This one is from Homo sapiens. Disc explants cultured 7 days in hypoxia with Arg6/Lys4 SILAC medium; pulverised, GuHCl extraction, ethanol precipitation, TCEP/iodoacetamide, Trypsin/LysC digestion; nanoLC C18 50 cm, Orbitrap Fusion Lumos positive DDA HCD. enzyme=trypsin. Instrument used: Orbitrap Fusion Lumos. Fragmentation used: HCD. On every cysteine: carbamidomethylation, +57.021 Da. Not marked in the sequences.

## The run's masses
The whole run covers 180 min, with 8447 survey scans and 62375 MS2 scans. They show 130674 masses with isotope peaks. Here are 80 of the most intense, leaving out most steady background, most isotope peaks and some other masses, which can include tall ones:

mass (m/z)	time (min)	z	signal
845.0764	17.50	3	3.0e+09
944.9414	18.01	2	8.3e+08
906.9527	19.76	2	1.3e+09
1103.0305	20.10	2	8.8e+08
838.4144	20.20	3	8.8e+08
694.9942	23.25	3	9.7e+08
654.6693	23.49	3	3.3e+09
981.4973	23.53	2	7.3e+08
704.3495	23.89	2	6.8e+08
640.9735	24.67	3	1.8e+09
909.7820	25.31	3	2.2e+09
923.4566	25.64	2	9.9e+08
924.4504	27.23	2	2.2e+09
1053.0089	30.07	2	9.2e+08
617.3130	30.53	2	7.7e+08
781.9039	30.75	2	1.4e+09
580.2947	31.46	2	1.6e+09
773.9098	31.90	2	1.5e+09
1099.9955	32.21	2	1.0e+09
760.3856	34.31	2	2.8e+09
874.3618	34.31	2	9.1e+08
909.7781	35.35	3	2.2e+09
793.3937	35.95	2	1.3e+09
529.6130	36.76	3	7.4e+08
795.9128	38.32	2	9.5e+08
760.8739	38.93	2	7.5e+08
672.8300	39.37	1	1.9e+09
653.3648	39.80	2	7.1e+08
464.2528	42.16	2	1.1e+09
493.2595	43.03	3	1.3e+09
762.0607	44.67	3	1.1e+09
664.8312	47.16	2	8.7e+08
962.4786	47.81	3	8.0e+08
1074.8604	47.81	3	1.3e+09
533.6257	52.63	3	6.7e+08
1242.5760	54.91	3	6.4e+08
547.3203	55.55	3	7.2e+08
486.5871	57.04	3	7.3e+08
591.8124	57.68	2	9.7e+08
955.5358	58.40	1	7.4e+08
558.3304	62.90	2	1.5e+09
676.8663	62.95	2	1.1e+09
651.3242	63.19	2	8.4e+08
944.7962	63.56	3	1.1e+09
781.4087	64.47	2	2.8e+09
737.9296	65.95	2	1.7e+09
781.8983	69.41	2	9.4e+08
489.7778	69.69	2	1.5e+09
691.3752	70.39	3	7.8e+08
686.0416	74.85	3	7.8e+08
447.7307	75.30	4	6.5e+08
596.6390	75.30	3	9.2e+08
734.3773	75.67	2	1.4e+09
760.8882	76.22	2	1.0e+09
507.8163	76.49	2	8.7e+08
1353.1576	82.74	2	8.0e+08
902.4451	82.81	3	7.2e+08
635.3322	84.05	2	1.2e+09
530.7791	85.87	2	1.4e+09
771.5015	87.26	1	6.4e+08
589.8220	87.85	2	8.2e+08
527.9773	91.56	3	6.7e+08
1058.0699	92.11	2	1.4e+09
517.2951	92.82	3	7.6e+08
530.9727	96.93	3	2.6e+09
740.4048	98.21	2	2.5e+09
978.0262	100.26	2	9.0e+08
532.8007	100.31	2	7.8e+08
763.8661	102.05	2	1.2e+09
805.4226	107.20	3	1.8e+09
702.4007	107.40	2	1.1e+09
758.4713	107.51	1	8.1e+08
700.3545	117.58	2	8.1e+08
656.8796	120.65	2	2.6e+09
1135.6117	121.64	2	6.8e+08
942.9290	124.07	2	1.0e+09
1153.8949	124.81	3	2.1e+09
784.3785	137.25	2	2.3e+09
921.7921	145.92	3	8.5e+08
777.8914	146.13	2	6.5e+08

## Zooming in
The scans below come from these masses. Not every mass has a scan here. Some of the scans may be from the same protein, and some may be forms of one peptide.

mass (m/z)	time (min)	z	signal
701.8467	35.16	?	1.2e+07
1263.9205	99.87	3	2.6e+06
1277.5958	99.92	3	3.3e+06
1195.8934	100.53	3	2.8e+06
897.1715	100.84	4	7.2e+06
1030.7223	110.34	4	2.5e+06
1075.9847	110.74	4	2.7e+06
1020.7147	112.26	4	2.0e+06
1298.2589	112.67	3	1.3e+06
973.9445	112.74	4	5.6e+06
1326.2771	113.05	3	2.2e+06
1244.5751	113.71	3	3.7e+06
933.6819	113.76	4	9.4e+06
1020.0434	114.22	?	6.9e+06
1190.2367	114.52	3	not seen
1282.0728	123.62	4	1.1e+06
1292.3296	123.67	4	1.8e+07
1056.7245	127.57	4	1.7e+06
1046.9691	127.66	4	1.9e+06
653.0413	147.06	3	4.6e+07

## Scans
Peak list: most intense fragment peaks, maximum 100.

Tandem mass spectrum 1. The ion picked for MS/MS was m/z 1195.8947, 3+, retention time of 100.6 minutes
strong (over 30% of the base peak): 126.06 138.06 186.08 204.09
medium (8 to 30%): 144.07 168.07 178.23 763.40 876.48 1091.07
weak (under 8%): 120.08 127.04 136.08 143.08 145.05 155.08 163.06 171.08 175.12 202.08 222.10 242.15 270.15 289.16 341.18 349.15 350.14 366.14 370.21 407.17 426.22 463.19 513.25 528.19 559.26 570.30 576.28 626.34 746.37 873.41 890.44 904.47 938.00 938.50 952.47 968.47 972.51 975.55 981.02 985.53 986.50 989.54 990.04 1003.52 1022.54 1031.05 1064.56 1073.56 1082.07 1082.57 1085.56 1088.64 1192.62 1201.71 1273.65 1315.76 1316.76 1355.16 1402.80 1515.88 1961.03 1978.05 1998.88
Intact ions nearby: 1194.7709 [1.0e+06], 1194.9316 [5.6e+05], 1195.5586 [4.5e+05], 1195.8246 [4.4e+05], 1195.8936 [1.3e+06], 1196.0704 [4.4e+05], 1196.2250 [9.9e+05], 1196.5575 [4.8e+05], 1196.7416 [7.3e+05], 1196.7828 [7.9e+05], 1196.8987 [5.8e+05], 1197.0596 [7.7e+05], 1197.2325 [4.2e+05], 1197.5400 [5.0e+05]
Best candidate: NSFNISNLLVLHLSHNR plus an N-glycan near 1607 Da; its composition is open, taking the precursor as the M+1 isotope peak, fairly confident
Source protein: Prolargin (PRELP, P51888)
Marked peaks: F immonium = 120.08; HexNAc fragment = 138.06; HexNAc fragment = 144.07; HexNAc-2H2O = 168.07; y1 = 175.12; HexNAc-H2O = 186.08; b2 = 202.08; HexNAc = 204.09; y2 = 289.16; b3 = 349.15; HexHexNAc = 366.14; y3 = 426.22; b4 = 463.19; y4 = 513.25; Hex2HexNAc = 528.19; b5-NH3 = 559.26; b5 = 576.28; y5 = 626.34; y6-NH3 = 746.37; y6 = 763.40; b8-NH3 = 873.41; y7 = 876.48; b8 = 890.44; y8 = 975.55; b9-NH3 = 986.50; Y0++ = 989.54; Y0++ 13C = 990.04; b9 = 1003.52; b10-NH3 = 1085.56; y9 = 1088.64; Y1++ = 1091.07; Y2++ = 1192.62; y10 = 1201.71; Y3++ = 1273.65; y11 = 1315.76; y11 13C = 1316.76; y12 = 1402.80; y13 = 1515.88; Y0 = 1978.05

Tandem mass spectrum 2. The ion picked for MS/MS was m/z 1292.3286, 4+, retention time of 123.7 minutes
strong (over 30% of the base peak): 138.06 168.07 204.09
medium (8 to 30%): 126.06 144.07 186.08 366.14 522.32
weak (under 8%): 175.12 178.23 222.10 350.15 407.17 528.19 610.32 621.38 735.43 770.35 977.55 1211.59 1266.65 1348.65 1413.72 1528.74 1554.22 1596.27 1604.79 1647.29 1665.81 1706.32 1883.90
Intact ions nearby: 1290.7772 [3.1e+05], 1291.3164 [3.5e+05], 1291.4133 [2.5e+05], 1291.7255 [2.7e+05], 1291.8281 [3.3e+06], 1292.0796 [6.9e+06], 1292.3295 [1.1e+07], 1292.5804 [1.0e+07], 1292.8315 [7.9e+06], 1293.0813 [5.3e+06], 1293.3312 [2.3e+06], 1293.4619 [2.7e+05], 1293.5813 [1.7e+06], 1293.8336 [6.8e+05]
Best candidate: INGTQICPNDLVAFHDFSSDLENVPHLR, glycosylated (about 1956 Da of glycan, composition uncertain), taking the precursor as the M+2 isotope peak, fairly confident
Source protein: Prolargin (PRELP, P51888)
Marked peaks: HexNAc fragment = 138.06; HexNAc fragment = 144.07; HexNAc-2H2O = 168.07; y1 = 175.12; HexNAc-H2O = 186.08; HexNAc = 204.09; HexHexNAc = 366.14; y4 = 522.32; Hex2HexNAc = 528.19; b6-NH3 = 610.32; y5 = 621.38; y6 = 735.43; b7-NH3 = 770.35; y8 = 977.55; y21++ = 1211.59; y11 = 1266.65; y12 = 1413.72; y13 = 1528.74; Y0++ = 1604.79; y14 = 1665.81; Y1++ = 1706.32; y16 = 1883.90

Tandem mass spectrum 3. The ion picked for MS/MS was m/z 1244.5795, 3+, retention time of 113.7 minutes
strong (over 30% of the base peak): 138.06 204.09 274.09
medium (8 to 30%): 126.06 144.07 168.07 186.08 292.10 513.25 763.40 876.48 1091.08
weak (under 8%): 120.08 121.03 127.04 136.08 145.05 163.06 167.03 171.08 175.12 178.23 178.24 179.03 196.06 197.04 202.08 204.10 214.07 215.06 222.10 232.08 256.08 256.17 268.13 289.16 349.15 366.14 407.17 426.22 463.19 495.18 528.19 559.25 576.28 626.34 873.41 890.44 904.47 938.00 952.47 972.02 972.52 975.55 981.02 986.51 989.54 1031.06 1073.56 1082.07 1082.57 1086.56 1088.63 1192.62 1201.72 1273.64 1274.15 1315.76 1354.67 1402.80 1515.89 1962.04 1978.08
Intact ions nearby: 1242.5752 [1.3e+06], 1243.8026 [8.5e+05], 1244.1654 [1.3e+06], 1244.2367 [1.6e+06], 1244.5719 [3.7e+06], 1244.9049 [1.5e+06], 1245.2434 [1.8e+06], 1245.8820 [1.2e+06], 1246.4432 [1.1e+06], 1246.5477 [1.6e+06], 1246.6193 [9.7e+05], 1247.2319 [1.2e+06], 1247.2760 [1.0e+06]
Best candidate: NSFNISNLLVLHLSHNR, glycosylated (about 1753 Da of glycan, composition uncertain), taking the precursor as the M+1 isotope peak, fairly confident
Source protein: Prolargin (PRELP, P51888)
Marked peaks: F immonium = 120.08; HexNAc fragment = 138.06; HexNAc fragment = 144.07; HexNAc-2H2O = 168.07; y1 = 175.12; HexNAc-H2O = 186.08; b2 = 202.08; HexNAc = 204.09; y2 = 289.16; b3 = 349.15; HexHexNAc = 366.14; y3 = 426.22; b4 = 463.19; y4 = 513.25; Hex2HexNAc = 528.19; b5-NH3 = 559.25; b5 = 576.28; y5 = 626.34; y6 = 763.40; b8-NH3 = 873.41; y7 = 876.48; b8 = 890.44; y8 = 975.55; b9-NH3 = 986.51; Y0++ = 989.54; y9 = 1088.63; Y1++ = 1091.08; Y2++ = 1192.62; y10 = 1201.72; Y3++ = 1273.64; Y3++ 13C = 1274.15; y11 = 1315.76; Y4++ = 1354.67; y12 = 1402.80; y13 = 1515.89; Y0 = 1978.08

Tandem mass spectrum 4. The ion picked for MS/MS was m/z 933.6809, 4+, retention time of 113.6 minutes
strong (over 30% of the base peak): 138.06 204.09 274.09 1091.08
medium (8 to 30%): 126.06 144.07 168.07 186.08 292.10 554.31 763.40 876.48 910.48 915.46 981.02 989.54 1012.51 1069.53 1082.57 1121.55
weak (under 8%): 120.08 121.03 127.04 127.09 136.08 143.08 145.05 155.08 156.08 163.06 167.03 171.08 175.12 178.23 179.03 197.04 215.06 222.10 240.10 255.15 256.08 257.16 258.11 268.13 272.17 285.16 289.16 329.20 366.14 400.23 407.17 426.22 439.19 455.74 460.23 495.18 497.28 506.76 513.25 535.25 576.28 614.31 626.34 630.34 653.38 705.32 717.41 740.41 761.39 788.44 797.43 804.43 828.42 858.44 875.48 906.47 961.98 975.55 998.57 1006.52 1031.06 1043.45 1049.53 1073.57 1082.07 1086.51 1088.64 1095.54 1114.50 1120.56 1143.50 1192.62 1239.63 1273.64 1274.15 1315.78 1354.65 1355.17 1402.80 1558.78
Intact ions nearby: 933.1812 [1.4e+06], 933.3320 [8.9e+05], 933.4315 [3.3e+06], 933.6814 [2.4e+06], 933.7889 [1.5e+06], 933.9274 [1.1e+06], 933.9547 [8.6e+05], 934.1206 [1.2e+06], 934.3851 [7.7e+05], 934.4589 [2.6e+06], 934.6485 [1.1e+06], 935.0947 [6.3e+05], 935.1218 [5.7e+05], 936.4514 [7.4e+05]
Best candidate: NSFN(+1751.62)ISNLLVLHLSHNR isolated at M+2, fairly confident
Source protein: Prolargin (PRELP, P51888)
Marked peaks: F immonium = 120.08; HexNAc fragment = 138.06; HexNAc fragment = 144.07; HexNAc-2H2O = 168.07; y1 = 175.12; HexNAc-H2O = 186.08; HexNAc = 204.09; NeuAc-H2O = 274.09; y2 = 289.16; NeuAc = 292.10; HexHexNAc = 366.14; y3 = 426.22; y4 = 513.25; b5 = 576.28; y5 = 626.34; y6 = 763.40; y7 = 876.48; y8 = 975.55; Y0++ = 989.54; y9 = 1088.64; Y1++ = 1091.08; Y2++ = 1192.62; Y3++ = 1273.64; Y3++ 13C = 1274.15; y11 = 1315.78; y12 = 1402.80

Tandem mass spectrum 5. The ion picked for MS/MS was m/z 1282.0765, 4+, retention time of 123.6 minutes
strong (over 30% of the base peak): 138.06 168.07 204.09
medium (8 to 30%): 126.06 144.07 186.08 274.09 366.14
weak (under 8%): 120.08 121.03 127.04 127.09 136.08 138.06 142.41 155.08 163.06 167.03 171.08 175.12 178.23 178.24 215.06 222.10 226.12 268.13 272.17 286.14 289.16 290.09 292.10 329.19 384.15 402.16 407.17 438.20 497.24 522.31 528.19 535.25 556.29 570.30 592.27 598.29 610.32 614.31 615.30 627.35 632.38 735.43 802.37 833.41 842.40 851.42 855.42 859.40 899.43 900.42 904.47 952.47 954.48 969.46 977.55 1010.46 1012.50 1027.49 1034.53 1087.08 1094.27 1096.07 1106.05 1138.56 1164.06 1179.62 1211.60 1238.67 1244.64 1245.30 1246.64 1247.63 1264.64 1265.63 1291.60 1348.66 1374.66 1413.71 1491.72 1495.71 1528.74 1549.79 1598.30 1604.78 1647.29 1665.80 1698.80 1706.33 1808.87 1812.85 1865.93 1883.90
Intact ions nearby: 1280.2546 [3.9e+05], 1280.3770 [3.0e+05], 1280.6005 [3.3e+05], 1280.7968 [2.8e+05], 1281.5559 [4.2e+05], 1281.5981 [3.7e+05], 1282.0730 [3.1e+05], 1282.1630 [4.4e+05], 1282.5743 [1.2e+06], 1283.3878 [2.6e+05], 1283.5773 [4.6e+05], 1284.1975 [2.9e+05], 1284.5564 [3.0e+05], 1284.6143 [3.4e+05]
Best candidate: INGTQICPNDLVAFHDFSSDLENVPHLR plus an N-glycan near 1915 Da; its composition is open, taking the precursor as the M+2 isotope peak, fairly confident
Source protein: Prolargin (PRELP, P51888)
Marked peaks: F immonium = 120.08; HexNAc fragment = 138.06; HexNAc fragment = 144.07; HexNAc-2H2O = 168.07; y1 = 175.12; HexNAc-H2O = 186.08; HexNAc = 204.09; b3-NH3 = 268.13; HexHexNAc = 366.14; b5-NH3 = 497.24; y4 = 522.31; Hex2HexNAc = 528.19; b6-NH3 = 610.32; b6 = 627.35; y6 = 735.43; y14++ = 833.41; y8 = 977.55; y19++ = 1106.05; b21-H2O++ = 1164.06; y10 = 1179.62; y21++ = 1211.60; y22++ = 1291.60; y12 = 1413.71; y13 = 1528.74; Y0++ = 1604.78; y14 = 1665.80; Y1++ = 1706.33; y15 = 1812.85; y16 = 1883.90

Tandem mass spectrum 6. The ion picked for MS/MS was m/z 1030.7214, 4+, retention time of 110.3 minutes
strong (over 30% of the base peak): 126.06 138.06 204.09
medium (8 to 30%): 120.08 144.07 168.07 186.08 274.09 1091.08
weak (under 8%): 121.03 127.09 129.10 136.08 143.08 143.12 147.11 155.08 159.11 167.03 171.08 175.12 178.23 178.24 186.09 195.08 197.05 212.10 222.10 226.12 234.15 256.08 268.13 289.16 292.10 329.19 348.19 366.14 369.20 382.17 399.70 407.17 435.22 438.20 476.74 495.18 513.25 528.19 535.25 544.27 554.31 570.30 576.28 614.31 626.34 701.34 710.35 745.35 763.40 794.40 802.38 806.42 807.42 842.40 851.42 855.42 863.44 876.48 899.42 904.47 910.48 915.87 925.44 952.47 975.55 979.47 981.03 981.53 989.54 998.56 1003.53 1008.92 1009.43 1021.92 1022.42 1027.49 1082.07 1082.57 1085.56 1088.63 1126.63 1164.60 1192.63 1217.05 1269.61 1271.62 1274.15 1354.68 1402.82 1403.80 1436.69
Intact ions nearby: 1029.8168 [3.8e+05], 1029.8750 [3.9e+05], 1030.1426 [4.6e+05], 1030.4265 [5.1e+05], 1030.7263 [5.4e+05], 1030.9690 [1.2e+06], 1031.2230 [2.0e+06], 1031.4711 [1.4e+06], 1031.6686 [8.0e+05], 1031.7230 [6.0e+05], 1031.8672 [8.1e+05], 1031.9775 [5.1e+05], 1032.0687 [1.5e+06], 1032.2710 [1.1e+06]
Best candidate: NSFNISNLLVLHLSHNR plus an N-glycan near 2142 Da; its composition is open, fairly confident
Source protein: Prolargin (PRELP, P51888)
Marked peaks: F immonium = 120.08; HexNAc fragment = 138.06; HexNAc fragment = 144.07; HexNAc-2H2O = 168.07; y1 = 175.12; HexNAc-H2O = 186.08; HexNAc = 204.09; NeuAc-H2O = 274.09; y2 = 289.16; NeuAc = 292.10; HexHexNAc = 366.14; y4 = 513.25; Hex2HexNAc = 528.19; b5 = 576.28; y5 = 626.34; y6 = 763.40; y7 = 876.48; y8 = 975.55; Y0++ = 989.54; b9 = 1003.53; b10-NH3 = 1085.56; y9 = 1088.63; Y1++ = 1091.08; Y2++ = 1192.63; Y4++ = 1354.68

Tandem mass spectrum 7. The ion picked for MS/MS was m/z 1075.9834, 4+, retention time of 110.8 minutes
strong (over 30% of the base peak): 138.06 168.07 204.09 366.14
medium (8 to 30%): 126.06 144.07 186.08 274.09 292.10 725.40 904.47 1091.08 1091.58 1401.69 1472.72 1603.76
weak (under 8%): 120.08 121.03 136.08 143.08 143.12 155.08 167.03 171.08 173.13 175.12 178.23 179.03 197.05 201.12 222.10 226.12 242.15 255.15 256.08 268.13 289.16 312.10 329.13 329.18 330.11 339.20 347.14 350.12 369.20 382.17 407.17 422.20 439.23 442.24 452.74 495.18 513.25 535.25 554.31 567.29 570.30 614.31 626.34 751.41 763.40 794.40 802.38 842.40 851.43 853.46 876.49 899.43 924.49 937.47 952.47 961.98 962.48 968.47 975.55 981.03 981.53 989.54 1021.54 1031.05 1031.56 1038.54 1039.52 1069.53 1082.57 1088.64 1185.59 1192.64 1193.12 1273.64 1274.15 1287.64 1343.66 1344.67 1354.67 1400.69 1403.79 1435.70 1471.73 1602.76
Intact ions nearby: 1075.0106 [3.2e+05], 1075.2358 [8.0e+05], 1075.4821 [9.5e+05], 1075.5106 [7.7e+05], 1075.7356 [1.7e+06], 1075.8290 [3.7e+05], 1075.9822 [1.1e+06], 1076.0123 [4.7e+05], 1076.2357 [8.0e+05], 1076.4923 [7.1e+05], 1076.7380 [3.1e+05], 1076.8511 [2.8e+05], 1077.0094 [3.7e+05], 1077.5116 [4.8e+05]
Best candidate: NSFNISNLLVLHLSHNR carrying about 2321 Da of N-glycan of unsettled composition, taking the precursor as the M+2 isotope peak, fairly confident
Source protein: Prolargin (PRELP, P51888)
Marked peaks: F immonium = 120.08; HexNAc fragment = 138.06; HexNAc fragment = 144.07; HexNAc-2H2O = 168.07; internal-IS-CO = 173.13; y1 = 175.12; HexNAc-H2O = 186.08; internal-IS = 201.12; HexNAc = 204.09; y2 = 289.16; HexHexNAc = 366.14; y5 = 626.34; y6 = 763.40; y7 = 876.49; y8 = 975.55; Y0++ = 989.54; y9 = 1088.64; Y1++ = 1091.08; Y1++ 13C = 1091.58; Y3++ = 1273.64; Y3++ 13C = 1274.15; Y4++ = 1354.67; Y5++ = 1435.70

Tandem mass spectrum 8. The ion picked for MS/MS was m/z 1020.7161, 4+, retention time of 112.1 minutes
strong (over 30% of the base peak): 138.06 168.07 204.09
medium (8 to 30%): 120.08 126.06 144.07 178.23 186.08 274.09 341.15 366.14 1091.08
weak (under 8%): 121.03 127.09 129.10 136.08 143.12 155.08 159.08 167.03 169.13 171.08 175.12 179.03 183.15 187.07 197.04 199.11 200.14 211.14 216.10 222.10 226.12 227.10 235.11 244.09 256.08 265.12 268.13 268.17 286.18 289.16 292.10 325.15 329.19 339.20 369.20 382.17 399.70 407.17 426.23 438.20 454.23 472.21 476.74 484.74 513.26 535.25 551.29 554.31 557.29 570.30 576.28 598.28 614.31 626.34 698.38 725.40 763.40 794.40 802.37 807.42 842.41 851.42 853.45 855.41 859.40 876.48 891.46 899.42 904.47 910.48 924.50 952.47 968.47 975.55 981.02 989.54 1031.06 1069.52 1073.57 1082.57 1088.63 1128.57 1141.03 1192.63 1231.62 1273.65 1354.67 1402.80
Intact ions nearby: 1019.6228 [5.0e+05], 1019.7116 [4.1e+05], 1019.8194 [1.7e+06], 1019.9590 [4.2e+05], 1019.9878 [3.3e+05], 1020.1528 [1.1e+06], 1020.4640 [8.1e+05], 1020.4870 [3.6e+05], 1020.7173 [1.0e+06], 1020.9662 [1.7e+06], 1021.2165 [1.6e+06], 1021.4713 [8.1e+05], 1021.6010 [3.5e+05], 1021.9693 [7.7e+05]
Best candidate: NSFNISNLLVLHLSHNR carrying about 2102 Da of N-glycan of unsettled composition, fairly confident
Source protein: Prolargin (PRELP, P51888)
Marked peaks: F immonium = 120.08; HexNAc fragment = 138.06; HexNAc fragment = 144.07; HexNAc-2H2O = 168.07; y1 = 175.12; HexNAc-H2O = 186.08; HexNAc = 204.09; internal-SF = 235.11; y2 = 289.16; HexHexNAc = 366.14; y4 = 513.26; b5 = 576.28; y5 = 626.34; y6 = 763.40; y7 = 876.48; y8 = 975.55; Y0++ = 989.54; y9 = 1088.63; Y1++ = 1091.08; Y2++ = 1192.63; Y3++ = 1273.65; Y4++ = 1354.67; y12 = 1402.80

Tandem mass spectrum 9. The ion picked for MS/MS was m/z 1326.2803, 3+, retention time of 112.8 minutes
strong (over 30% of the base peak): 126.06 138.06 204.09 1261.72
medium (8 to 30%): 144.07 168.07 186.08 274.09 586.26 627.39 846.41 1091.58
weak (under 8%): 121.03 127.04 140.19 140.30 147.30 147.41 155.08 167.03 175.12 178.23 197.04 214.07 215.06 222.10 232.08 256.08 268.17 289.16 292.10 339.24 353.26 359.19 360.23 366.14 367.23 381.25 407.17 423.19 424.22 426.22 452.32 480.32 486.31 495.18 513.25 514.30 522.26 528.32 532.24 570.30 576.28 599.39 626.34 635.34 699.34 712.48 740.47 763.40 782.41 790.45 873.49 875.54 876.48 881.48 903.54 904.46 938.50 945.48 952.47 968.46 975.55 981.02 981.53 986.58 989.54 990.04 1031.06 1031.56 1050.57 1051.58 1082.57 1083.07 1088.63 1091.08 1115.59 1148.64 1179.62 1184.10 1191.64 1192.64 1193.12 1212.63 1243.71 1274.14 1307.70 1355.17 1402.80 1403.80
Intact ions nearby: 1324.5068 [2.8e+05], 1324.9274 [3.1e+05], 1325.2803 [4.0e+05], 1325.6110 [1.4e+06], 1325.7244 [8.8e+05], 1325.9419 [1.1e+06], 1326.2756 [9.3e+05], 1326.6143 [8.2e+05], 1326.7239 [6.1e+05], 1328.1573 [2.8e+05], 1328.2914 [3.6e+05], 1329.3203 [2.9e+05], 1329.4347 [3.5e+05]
Best candidate: NSFNISNLLVLHLSHNR plus an N-glycan near 1997 Da; its composition is open, taking the precursor as the M+2 isotope peak, fairly confident
Source protein: Prolargin (PRELP, P51888)
Marked peaks: HexNAc fragment = 138.06; HexNAc fragment = 144.07; HexNAc-2H2O = 168.07; y1 = 175.12; HexNAc-H2O = 186.08; HexNAc = 204.09; y2 = 289.16; HexHexNAc = 366.14; y3 = 426.22; y4 = 513.25; b5 = 576.28; y5 = 626.34; y6 = 763.40; y7 = 876.48; y8 = 975.55; Y0++ = 989.54; Y0++ 13C = 990.04; y9 = 1088.63; Y1++ = 1091.08; Y1++ 13C = 1091.58; y12 = 1402.80; y12 13C = 1403.80

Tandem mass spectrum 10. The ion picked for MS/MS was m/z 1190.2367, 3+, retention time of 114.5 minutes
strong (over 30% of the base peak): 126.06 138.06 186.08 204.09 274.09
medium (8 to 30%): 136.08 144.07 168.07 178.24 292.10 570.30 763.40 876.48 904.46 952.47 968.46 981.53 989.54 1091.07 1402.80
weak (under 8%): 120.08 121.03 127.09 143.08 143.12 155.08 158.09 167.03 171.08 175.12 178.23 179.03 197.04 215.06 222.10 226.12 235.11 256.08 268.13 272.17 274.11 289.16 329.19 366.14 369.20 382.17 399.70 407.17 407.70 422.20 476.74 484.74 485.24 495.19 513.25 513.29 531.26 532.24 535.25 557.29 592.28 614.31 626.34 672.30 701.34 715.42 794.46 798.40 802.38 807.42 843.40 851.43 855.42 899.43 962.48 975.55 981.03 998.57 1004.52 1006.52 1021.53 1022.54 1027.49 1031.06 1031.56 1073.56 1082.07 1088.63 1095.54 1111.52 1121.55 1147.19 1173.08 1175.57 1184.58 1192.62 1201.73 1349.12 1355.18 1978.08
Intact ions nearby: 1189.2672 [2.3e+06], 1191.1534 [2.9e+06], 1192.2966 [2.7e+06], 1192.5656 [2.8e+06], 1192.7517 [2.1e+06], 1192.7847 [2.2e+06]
Best candidate: NSFNISNLLVLHLSHNR carrying about 1591 Da of N-glycan of unsettled composition, fairly confident
Source protein: Prolargin (PRELP, P51888)
Marked peaks: F immonium = 120.08; HexNAc fragment = 138.06; HexNAc fragment = 144.07; y1-NH3 = 158.09; HexNAc-2H2O = 168.07; y1 = 175.12; HexNAc-H2O = 186.08; HexNAc = 204.09; internal-SF = 235.11; y2 = 289.16; HexHexNAc = 366.14; y4 = 513.25; y5 = 626.34; y6 = 763.40; y7 = 876.48; y8 = 975.55; Y0++ = 989.54; y9 = 1088.63; Y1++ = 1091.07; Y2++ = 1192.62; y10 = 1201.73; y12 = 1402.80; Y0 = 1978.08

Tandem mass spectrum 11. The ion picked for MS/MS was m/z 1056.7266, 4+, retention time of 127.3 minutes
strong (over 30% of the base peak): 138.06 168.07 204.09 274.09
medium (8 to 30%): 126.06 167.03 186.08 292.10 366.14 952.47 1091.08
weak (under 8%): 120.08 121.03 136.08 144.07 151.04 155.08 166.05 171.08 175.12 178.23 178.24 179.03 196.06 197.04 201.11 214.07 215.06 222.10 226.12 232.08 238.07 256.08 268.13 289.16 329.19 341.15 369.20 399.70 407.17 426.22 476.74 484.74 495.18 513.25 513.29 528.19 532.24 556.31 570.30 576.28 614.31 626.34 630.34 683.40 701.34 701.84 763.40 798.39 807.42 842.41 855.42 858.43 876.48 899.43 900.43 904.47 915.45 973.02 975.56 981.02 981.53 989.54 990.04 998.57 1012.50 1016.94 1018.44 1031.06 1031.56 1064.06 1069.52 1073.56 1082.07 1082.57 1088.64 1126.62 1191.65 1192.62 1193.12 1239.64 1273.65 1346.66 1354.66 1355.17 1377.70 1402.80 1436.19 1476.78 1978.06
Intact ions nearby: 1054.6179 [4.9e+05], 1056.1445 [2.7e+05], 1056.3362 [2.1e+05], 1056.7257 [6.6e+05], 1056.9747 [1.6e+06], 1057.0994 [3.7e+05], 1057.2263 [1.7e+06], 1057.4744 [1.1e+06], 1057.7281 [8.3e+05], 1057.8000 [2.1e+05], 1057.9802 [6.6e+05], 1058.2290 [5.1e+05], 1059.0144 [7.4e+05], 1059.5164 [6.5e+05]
Best candidate: NSFN(+2245.80)ISNLLVLHLSHNR, fairly confident
Source protein: Prolargin (PRELP, P51888)
Marked peaks: F immonium = 120.08; HexNAc fragment = 138.06; HexNAc fragment = 144.07; HexNAc-2H2O = 168.07; y1 = 175.12; HexNAc-H2O = 186.08; HexNAc = 204.09; NeuAc-H2O = 274.09; y2 = 289.16; NeuAc = 292.10; HexHexNAc = 366.14; y3 = 426.22; y4 = 513.25; Hex2HexNAc = 528.19; b5 = 576.28; y5 = 626.34; y6 = 763.40; y7 = 876.48; y8 = 975.56; Y0++ = 989.54; Y0++ 13C = 990.04; y9 = 1088.64; Y1++ = 1091.08; Y2++ = 1192.62; Y2++ 13C = 1193.12; Y3++ = 1273.65; Y4++ = 1354.66; Y4++ 13C = 1355.17; y12 = 1402.80; Y0 = 1978.06

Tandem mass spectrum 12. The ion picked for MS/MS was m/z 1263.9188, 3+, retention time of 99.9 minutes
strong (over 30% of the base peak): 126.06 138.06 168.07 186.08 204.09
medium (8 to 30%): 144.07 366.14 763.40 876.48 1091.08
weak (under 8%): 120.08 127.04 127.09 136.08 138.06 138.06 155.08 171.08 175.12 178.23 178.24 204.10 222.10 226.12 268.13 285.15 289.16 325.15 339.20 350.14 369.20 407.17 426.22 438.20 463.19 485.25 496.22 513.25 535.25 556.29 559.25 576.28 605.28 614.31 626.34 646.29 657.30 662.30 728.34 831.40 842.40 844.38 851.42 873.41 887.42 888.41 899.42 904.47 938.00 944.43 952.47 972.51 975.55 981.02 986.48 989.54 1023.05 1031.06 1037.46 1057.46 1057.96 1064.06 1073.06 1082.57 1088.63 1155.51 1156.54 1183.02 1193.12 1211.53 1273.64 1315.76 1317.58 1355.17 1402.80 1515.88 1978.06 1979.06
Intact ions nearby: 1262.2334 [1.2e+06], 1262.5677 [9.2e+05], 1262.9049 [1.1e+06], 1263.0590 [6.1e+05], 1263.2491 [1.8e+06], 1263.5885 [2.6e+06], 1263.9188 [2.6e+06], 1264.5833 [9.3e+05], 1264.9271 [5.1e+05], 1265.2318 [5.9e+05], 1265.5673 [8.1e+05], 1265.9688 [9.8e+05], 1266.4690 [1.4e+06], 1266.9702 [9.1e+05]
Best candidate: NSFNISNLLVLHLSHNR plus an N-glycan near 1810 Da; its composition is open, taking the precursor as the M+2 isotope peak, fairly confident
Source protein: Prolargin (PRELP, P51888)
Marked peaks: F immonium = 120.08; HexNAc fragment = 138.06; HexNAc fragment = 144.07; HexNAc-2H2O = 168.07; y1 = 175.12; HexNAc-H2O = 186.08; HexNAc = 204.09; y2 = 289.16; HexHexNAc = 366.14; y3 = 426.22; b4 = 463.19; y4-NH3 = 496.22; y4 = 513.25; b5-NH3 = 559.25; b5 = 576.28; y5 = 626.34; b6-NH3 = 646.29; y6 = 763.40; b8-NH3 = 873.41; y7 = 876.48; y8 = 975.55; Y0++ = 989.54; y9 = 1088.63; Y1++ = 1091.08; Y3++ = 1273.64; y11 = 1315.76; y12 = 1402.80; y13 = 1515.88; Y0 = 1978.06; Y0 13C = 1979.06

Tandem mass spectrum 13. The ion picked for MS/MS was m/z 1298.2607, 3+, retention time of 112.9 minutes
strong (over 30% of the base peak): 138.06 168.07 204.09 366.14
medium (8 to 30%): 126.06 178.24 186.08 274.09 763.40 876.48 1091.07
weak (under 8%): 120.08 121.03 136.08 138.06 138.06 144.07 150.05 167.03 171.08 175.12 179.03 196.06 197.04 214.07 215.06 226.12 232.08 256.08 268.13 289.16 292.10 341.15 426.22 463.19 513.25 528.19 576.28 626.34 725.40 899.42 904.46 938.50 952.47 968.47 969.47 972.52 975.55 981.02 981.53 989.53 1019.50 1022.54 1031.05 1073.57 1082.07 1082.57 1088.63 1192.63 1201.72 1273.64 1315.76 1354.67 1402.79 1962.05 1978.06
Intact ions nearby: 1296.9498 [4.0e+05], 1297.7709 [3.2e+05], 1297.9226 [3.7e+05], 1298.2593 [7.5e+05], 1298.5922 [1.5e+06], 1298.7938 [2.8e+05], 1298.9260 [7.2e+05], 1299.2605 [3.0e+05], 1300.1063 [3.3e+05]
Best candidate: NSFN(+1913.68)ISNLLVLHLSHNR isolated at M+1, fairly confident
Source protein: Prolargin (PRELP, P51888)
Marked peaks: F immonium = 120.08; HexNAc fragment = 138.06; HexNAc fragment = 144.07; HexNAc-2H2O = 168.07; y1 = 175.12; HexNAc-H2O = 186.08; HexNAc = 204.09; NeuAc-H2O = 274.09; y2 = 289.16; NeuAc = 292.10; HexHexNAc = 366.14; y3 = 426.22; b4 = 463.19; y4 = 513.25; Hex2HexNAc = 528.19; b5 = 576.28; y5 = 626.34; y6 = 763.40; y7 = 876.48; y8 = 975.55; Y0++ = 989.53; y9 = 1088.63; Y1++ = 1091.07; Y2++ = 1192.63; y10 = 1201.72; Y3++ = 1273.64; y11 = 1315.76; Y4++ = 1354.67; y12 = 1402.79; Y0 = 1978.06

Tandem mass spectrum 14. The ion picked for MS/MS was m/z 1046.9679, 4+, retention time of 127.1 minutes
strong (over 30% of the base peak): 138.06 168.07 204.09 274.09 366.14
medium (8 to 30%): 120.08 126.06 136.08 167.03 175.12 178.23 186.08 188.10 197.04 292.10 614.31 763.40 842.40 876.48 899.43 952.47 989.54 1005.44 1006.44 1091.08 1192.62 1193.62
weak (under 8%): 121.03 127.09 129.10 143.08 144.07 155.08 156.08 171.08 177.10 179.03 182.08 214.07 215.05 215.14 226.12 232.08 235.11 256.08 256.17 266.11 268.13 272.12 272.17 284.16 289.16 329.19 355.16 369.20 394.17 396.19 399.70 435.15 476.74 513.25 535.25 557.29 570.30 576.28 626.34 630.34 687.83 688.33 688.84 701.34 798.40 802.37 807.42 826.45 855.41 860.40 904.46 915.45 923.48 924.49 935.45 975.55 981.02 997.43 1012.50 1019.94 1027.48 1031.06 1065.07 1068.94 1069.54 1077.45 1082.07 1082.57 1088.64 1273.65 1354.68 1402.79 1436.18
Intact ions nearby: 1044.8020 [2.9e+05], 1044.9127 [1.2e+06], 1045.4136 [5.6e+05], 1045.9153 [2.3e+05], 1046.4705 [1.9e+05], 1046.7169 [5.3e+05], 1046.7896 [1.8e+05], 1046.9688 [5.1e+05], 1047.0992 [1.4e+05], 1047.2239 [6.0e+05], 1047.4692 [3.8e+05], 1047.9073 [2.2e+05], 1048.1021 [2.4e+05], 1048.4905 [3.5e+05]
Best candidate: NSFN(+2204.77)ISNLLVLHLSHNR isolated at M+2, fairly confident
Source protein: Prolargin (PRELP, P51888)
Marked peaks: F immonium = 120.08; HexNAc fragment = 138.06; HexNAc fragment = 144.07; HexNAc-2H2O = 168.07; y1 = 175.12; HexNAc-H2O = 186.08; HexNAc = 204.09; internal-SF = 235.11; NeuAc-H2O = 274.09; y2 = 289.16; NeuAc = 292.10; HexHexNAc = 366.14; b5 = 576.28; y5 = 626.34; y6 = 763.40; y7 = 876.48; y8 = 975.55; Y0++ = 989.54; y9 = 1088.64; Y1++ = 1091.08; Y2++ = 1192.62; Y3++ = 1273.65; Y4++ = 1354.68; y12 = 1402.79

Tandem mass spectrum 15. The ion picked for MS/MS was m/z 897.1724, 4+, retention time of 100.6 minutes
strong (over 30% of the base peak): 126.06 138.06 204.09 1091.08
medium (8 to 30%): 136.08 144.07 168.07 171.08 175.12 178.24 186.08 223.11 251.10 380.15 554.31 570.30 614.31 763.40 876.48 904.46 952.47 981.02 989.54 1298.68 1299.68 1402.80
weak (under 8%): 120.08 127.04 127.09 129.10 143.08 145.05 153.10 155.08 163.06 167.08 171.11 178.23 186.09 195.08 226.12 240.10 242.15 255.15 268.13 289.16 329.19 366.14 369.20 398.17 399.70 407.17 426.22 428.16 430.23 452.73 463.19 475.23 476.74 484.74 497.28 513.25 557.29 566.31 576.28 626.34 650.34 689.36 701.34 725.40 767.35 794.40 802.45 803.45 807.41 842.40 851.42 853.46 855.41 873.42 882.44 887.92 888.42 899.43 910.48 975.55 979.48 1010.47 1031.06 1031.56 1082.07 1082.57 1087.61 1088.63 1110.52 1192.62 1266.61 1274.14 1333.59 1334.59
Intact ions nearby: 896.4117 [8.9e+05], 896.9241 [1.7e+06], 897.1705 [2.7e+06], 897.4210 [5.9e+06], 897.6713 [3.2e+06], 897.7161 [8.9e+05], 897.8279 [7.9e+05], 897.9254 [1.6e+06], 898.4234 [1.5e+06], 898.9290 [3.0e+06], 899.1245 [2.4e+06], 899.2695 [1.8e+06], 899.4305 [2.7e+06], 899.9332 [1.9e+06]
Best candidate: NSFNISNLLVLHLSHNR with an N-glycan of about 1607 Da, composition not settled, taking the precursor as the M+1 isotope peak, fairly confident
Source protein: Prolargin (PRELP, P51888)
Marked peaks: F immonium = 120.08; HexNAc fragment = 138.06; HexNAc fragment = 144.07; HexNAc-2H2O = 168.07; y1 = 175.12; HexNAc-H2O = 186.08; HexNAc = 204.09; y2 = 289.16; HexHexNAc = 366.14; y3 = 426.22; y7-NH3++ = 430.23; b4 = 463.19; y4 = 513.25; b5 = 576.28; y5 = 626.34; y6 = 763.40; b8-NH3 = 873.42; y7 = 876.48; y8 = 975.55; Y0++ = 989.54; y9 = 1088.63; Y1++ = 1091.08; Y2++ = 1192.62; y12 = 1402.80

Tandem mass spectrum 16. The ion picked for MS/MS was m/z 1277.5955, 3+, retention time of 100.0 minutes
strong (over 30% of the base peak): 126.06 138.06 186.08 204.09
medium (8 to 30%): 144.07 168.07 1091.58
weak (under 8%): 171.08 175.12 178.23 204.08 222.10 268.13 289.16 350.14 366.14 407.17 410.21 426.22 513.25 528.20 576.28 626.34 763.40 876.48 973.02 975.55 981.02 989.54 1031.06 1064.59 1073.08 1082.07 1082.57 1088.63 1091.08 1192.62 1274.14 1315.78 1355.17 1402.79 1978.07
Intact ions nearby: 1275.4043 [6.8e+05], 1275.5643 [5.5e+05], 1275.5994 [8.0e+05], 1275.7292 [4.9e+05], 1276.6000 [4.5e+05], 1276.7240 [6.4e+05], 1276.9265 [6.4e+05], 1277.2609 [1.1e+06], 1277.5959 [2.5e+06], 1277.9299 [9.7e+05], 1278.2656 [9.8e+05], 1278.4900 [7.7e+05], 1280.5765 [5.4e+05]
Best candidate: NSFNISNLLVLHLSHNR carrying about 1851 Da of N-glycan of unsettled composition, taking the precursor as the M+2 isotope peak, fairly confident
Source protein: Prolargin (PRELP, P51888)
Marked peaks: HexNAc fragment = 138.06; HexNAc fragment = 144.07; HexNAc-2H2O = 168.07; y1 = 175.12; HexNAc-H2O = 186.08; HexNAc = 204.09; y2 = 289.16; HexHexNAc = 366.14; y3 = 426.22; y4 = 513.25; Hex2HexNAc = 528.20; b5 = 576.28; y5 = 626.34; y6 = 763.40; y7 = 876.48; y8 = 975.55; Y0++ = 989.54; y9 = 1088.63; Y1++ = 1091.08; Y1++ 13C = 1091.58; Y2++ = 1192.62; y12 = 1402.79; Y0 = 1978.07

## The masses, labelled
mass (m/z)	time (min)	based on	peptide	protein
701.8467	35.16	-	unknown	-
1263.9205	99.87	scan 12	NSFNISNLLVLHLSHNR plus an N-glycan near 1810 Da; its composition is open, taking the precursor as the M+2 isotope peak	PRELP
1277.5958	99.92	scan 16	NSFNISNLLVLHLSHNR with an N-glycan of about 1851 Da, composition not settled, taking the precursor as the M+2 isotope peak	PRELP
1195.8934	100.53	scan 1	NSFNISNLLVLHLSHNR carrying about 1607 Da of N-glycan of unsettled composition, taking the precursor as the M+1 isotope peak	PRELP
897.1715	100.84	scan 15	NSFNISNLLVLHLSHNR, glycosylated (about 1607 Da of glycan, composition uncertain), taking the precursor as the M+1 isotope peak	PRELP
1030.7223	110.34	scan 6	NSFNISNLLVLHLSHNR carrying about 2142 Da of N-glycan of unsettled composition	PRELP
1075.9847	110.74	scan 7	NSFNISNLLVLHLSHNR with an N-glycan of about 2321 Da, composition not settled, taking the precursor as the M+2 isotope peak	PRELP
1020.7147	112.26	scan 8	NSFNISNLLVLHLSHNR, glycosylated (about 2102 Da of glycan, composition uncertain)	PRELP
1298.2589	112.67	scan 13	NSFN(+1913.68)ISNLLVLHLSHNR isolated at M+1	PRELP
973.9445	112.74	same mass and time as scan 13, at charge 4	NSFN(+1913.68)ISNLLVLHLSHNR isolated at M+1	PRELP
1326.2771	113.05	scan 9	NSFNISNLLVLHLSHNR plus an N-glycan near 1997 Da; its composition is open, taking the precursor as the M+2 isotope peak	PRELP
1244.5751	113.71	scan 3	NSFNISNLLVLHLSHNR carrying about 1753 Da of N-glycan of unsettled composition, taking the precursor as the M+1 isotope peak	PRELP
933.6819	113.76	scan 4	NSFN(+1751.62)ISNLLVLHLSHNR isolated at M+2	PRELP
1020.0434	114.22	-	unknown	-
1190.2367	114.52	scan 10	NSFNISNLLVLHLSHNR carrying about 1591 Da of N-glycan of unsettled composition	PRELP
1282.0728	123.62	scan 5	INGTQICPNDLVAFHDFSSDLENVPHLR with an N-glycan of about 1915 Da, composition not settled, taking the precursor as the M+2 isotope peak	PRELP
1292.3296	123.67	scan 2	INGTQICPNDLVAFHDFSSDLENVPHLR with an N-glycan of about 1956 Da, composition not settled, taking the precursor as the M+2 isotope peak	PRELP
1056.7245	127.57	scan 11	NSFN(+2245.80)ISNLLVLHLSHNR	PRELP
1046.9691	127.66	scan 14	NSFN(+2204.77)ISNLLVLHLSHNR isolated at M+2	PRELP
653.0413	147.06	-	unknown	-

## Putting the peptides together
- Scans 1, 2, 3, 4, 5, 6, 7, 8, 9, 10, 11, 12, 13, 14, 15 and 16: 2 peptides of Prolargin (PRELP, P51888). These scans cover residues 286-302 and 326-353 of its 382 residues.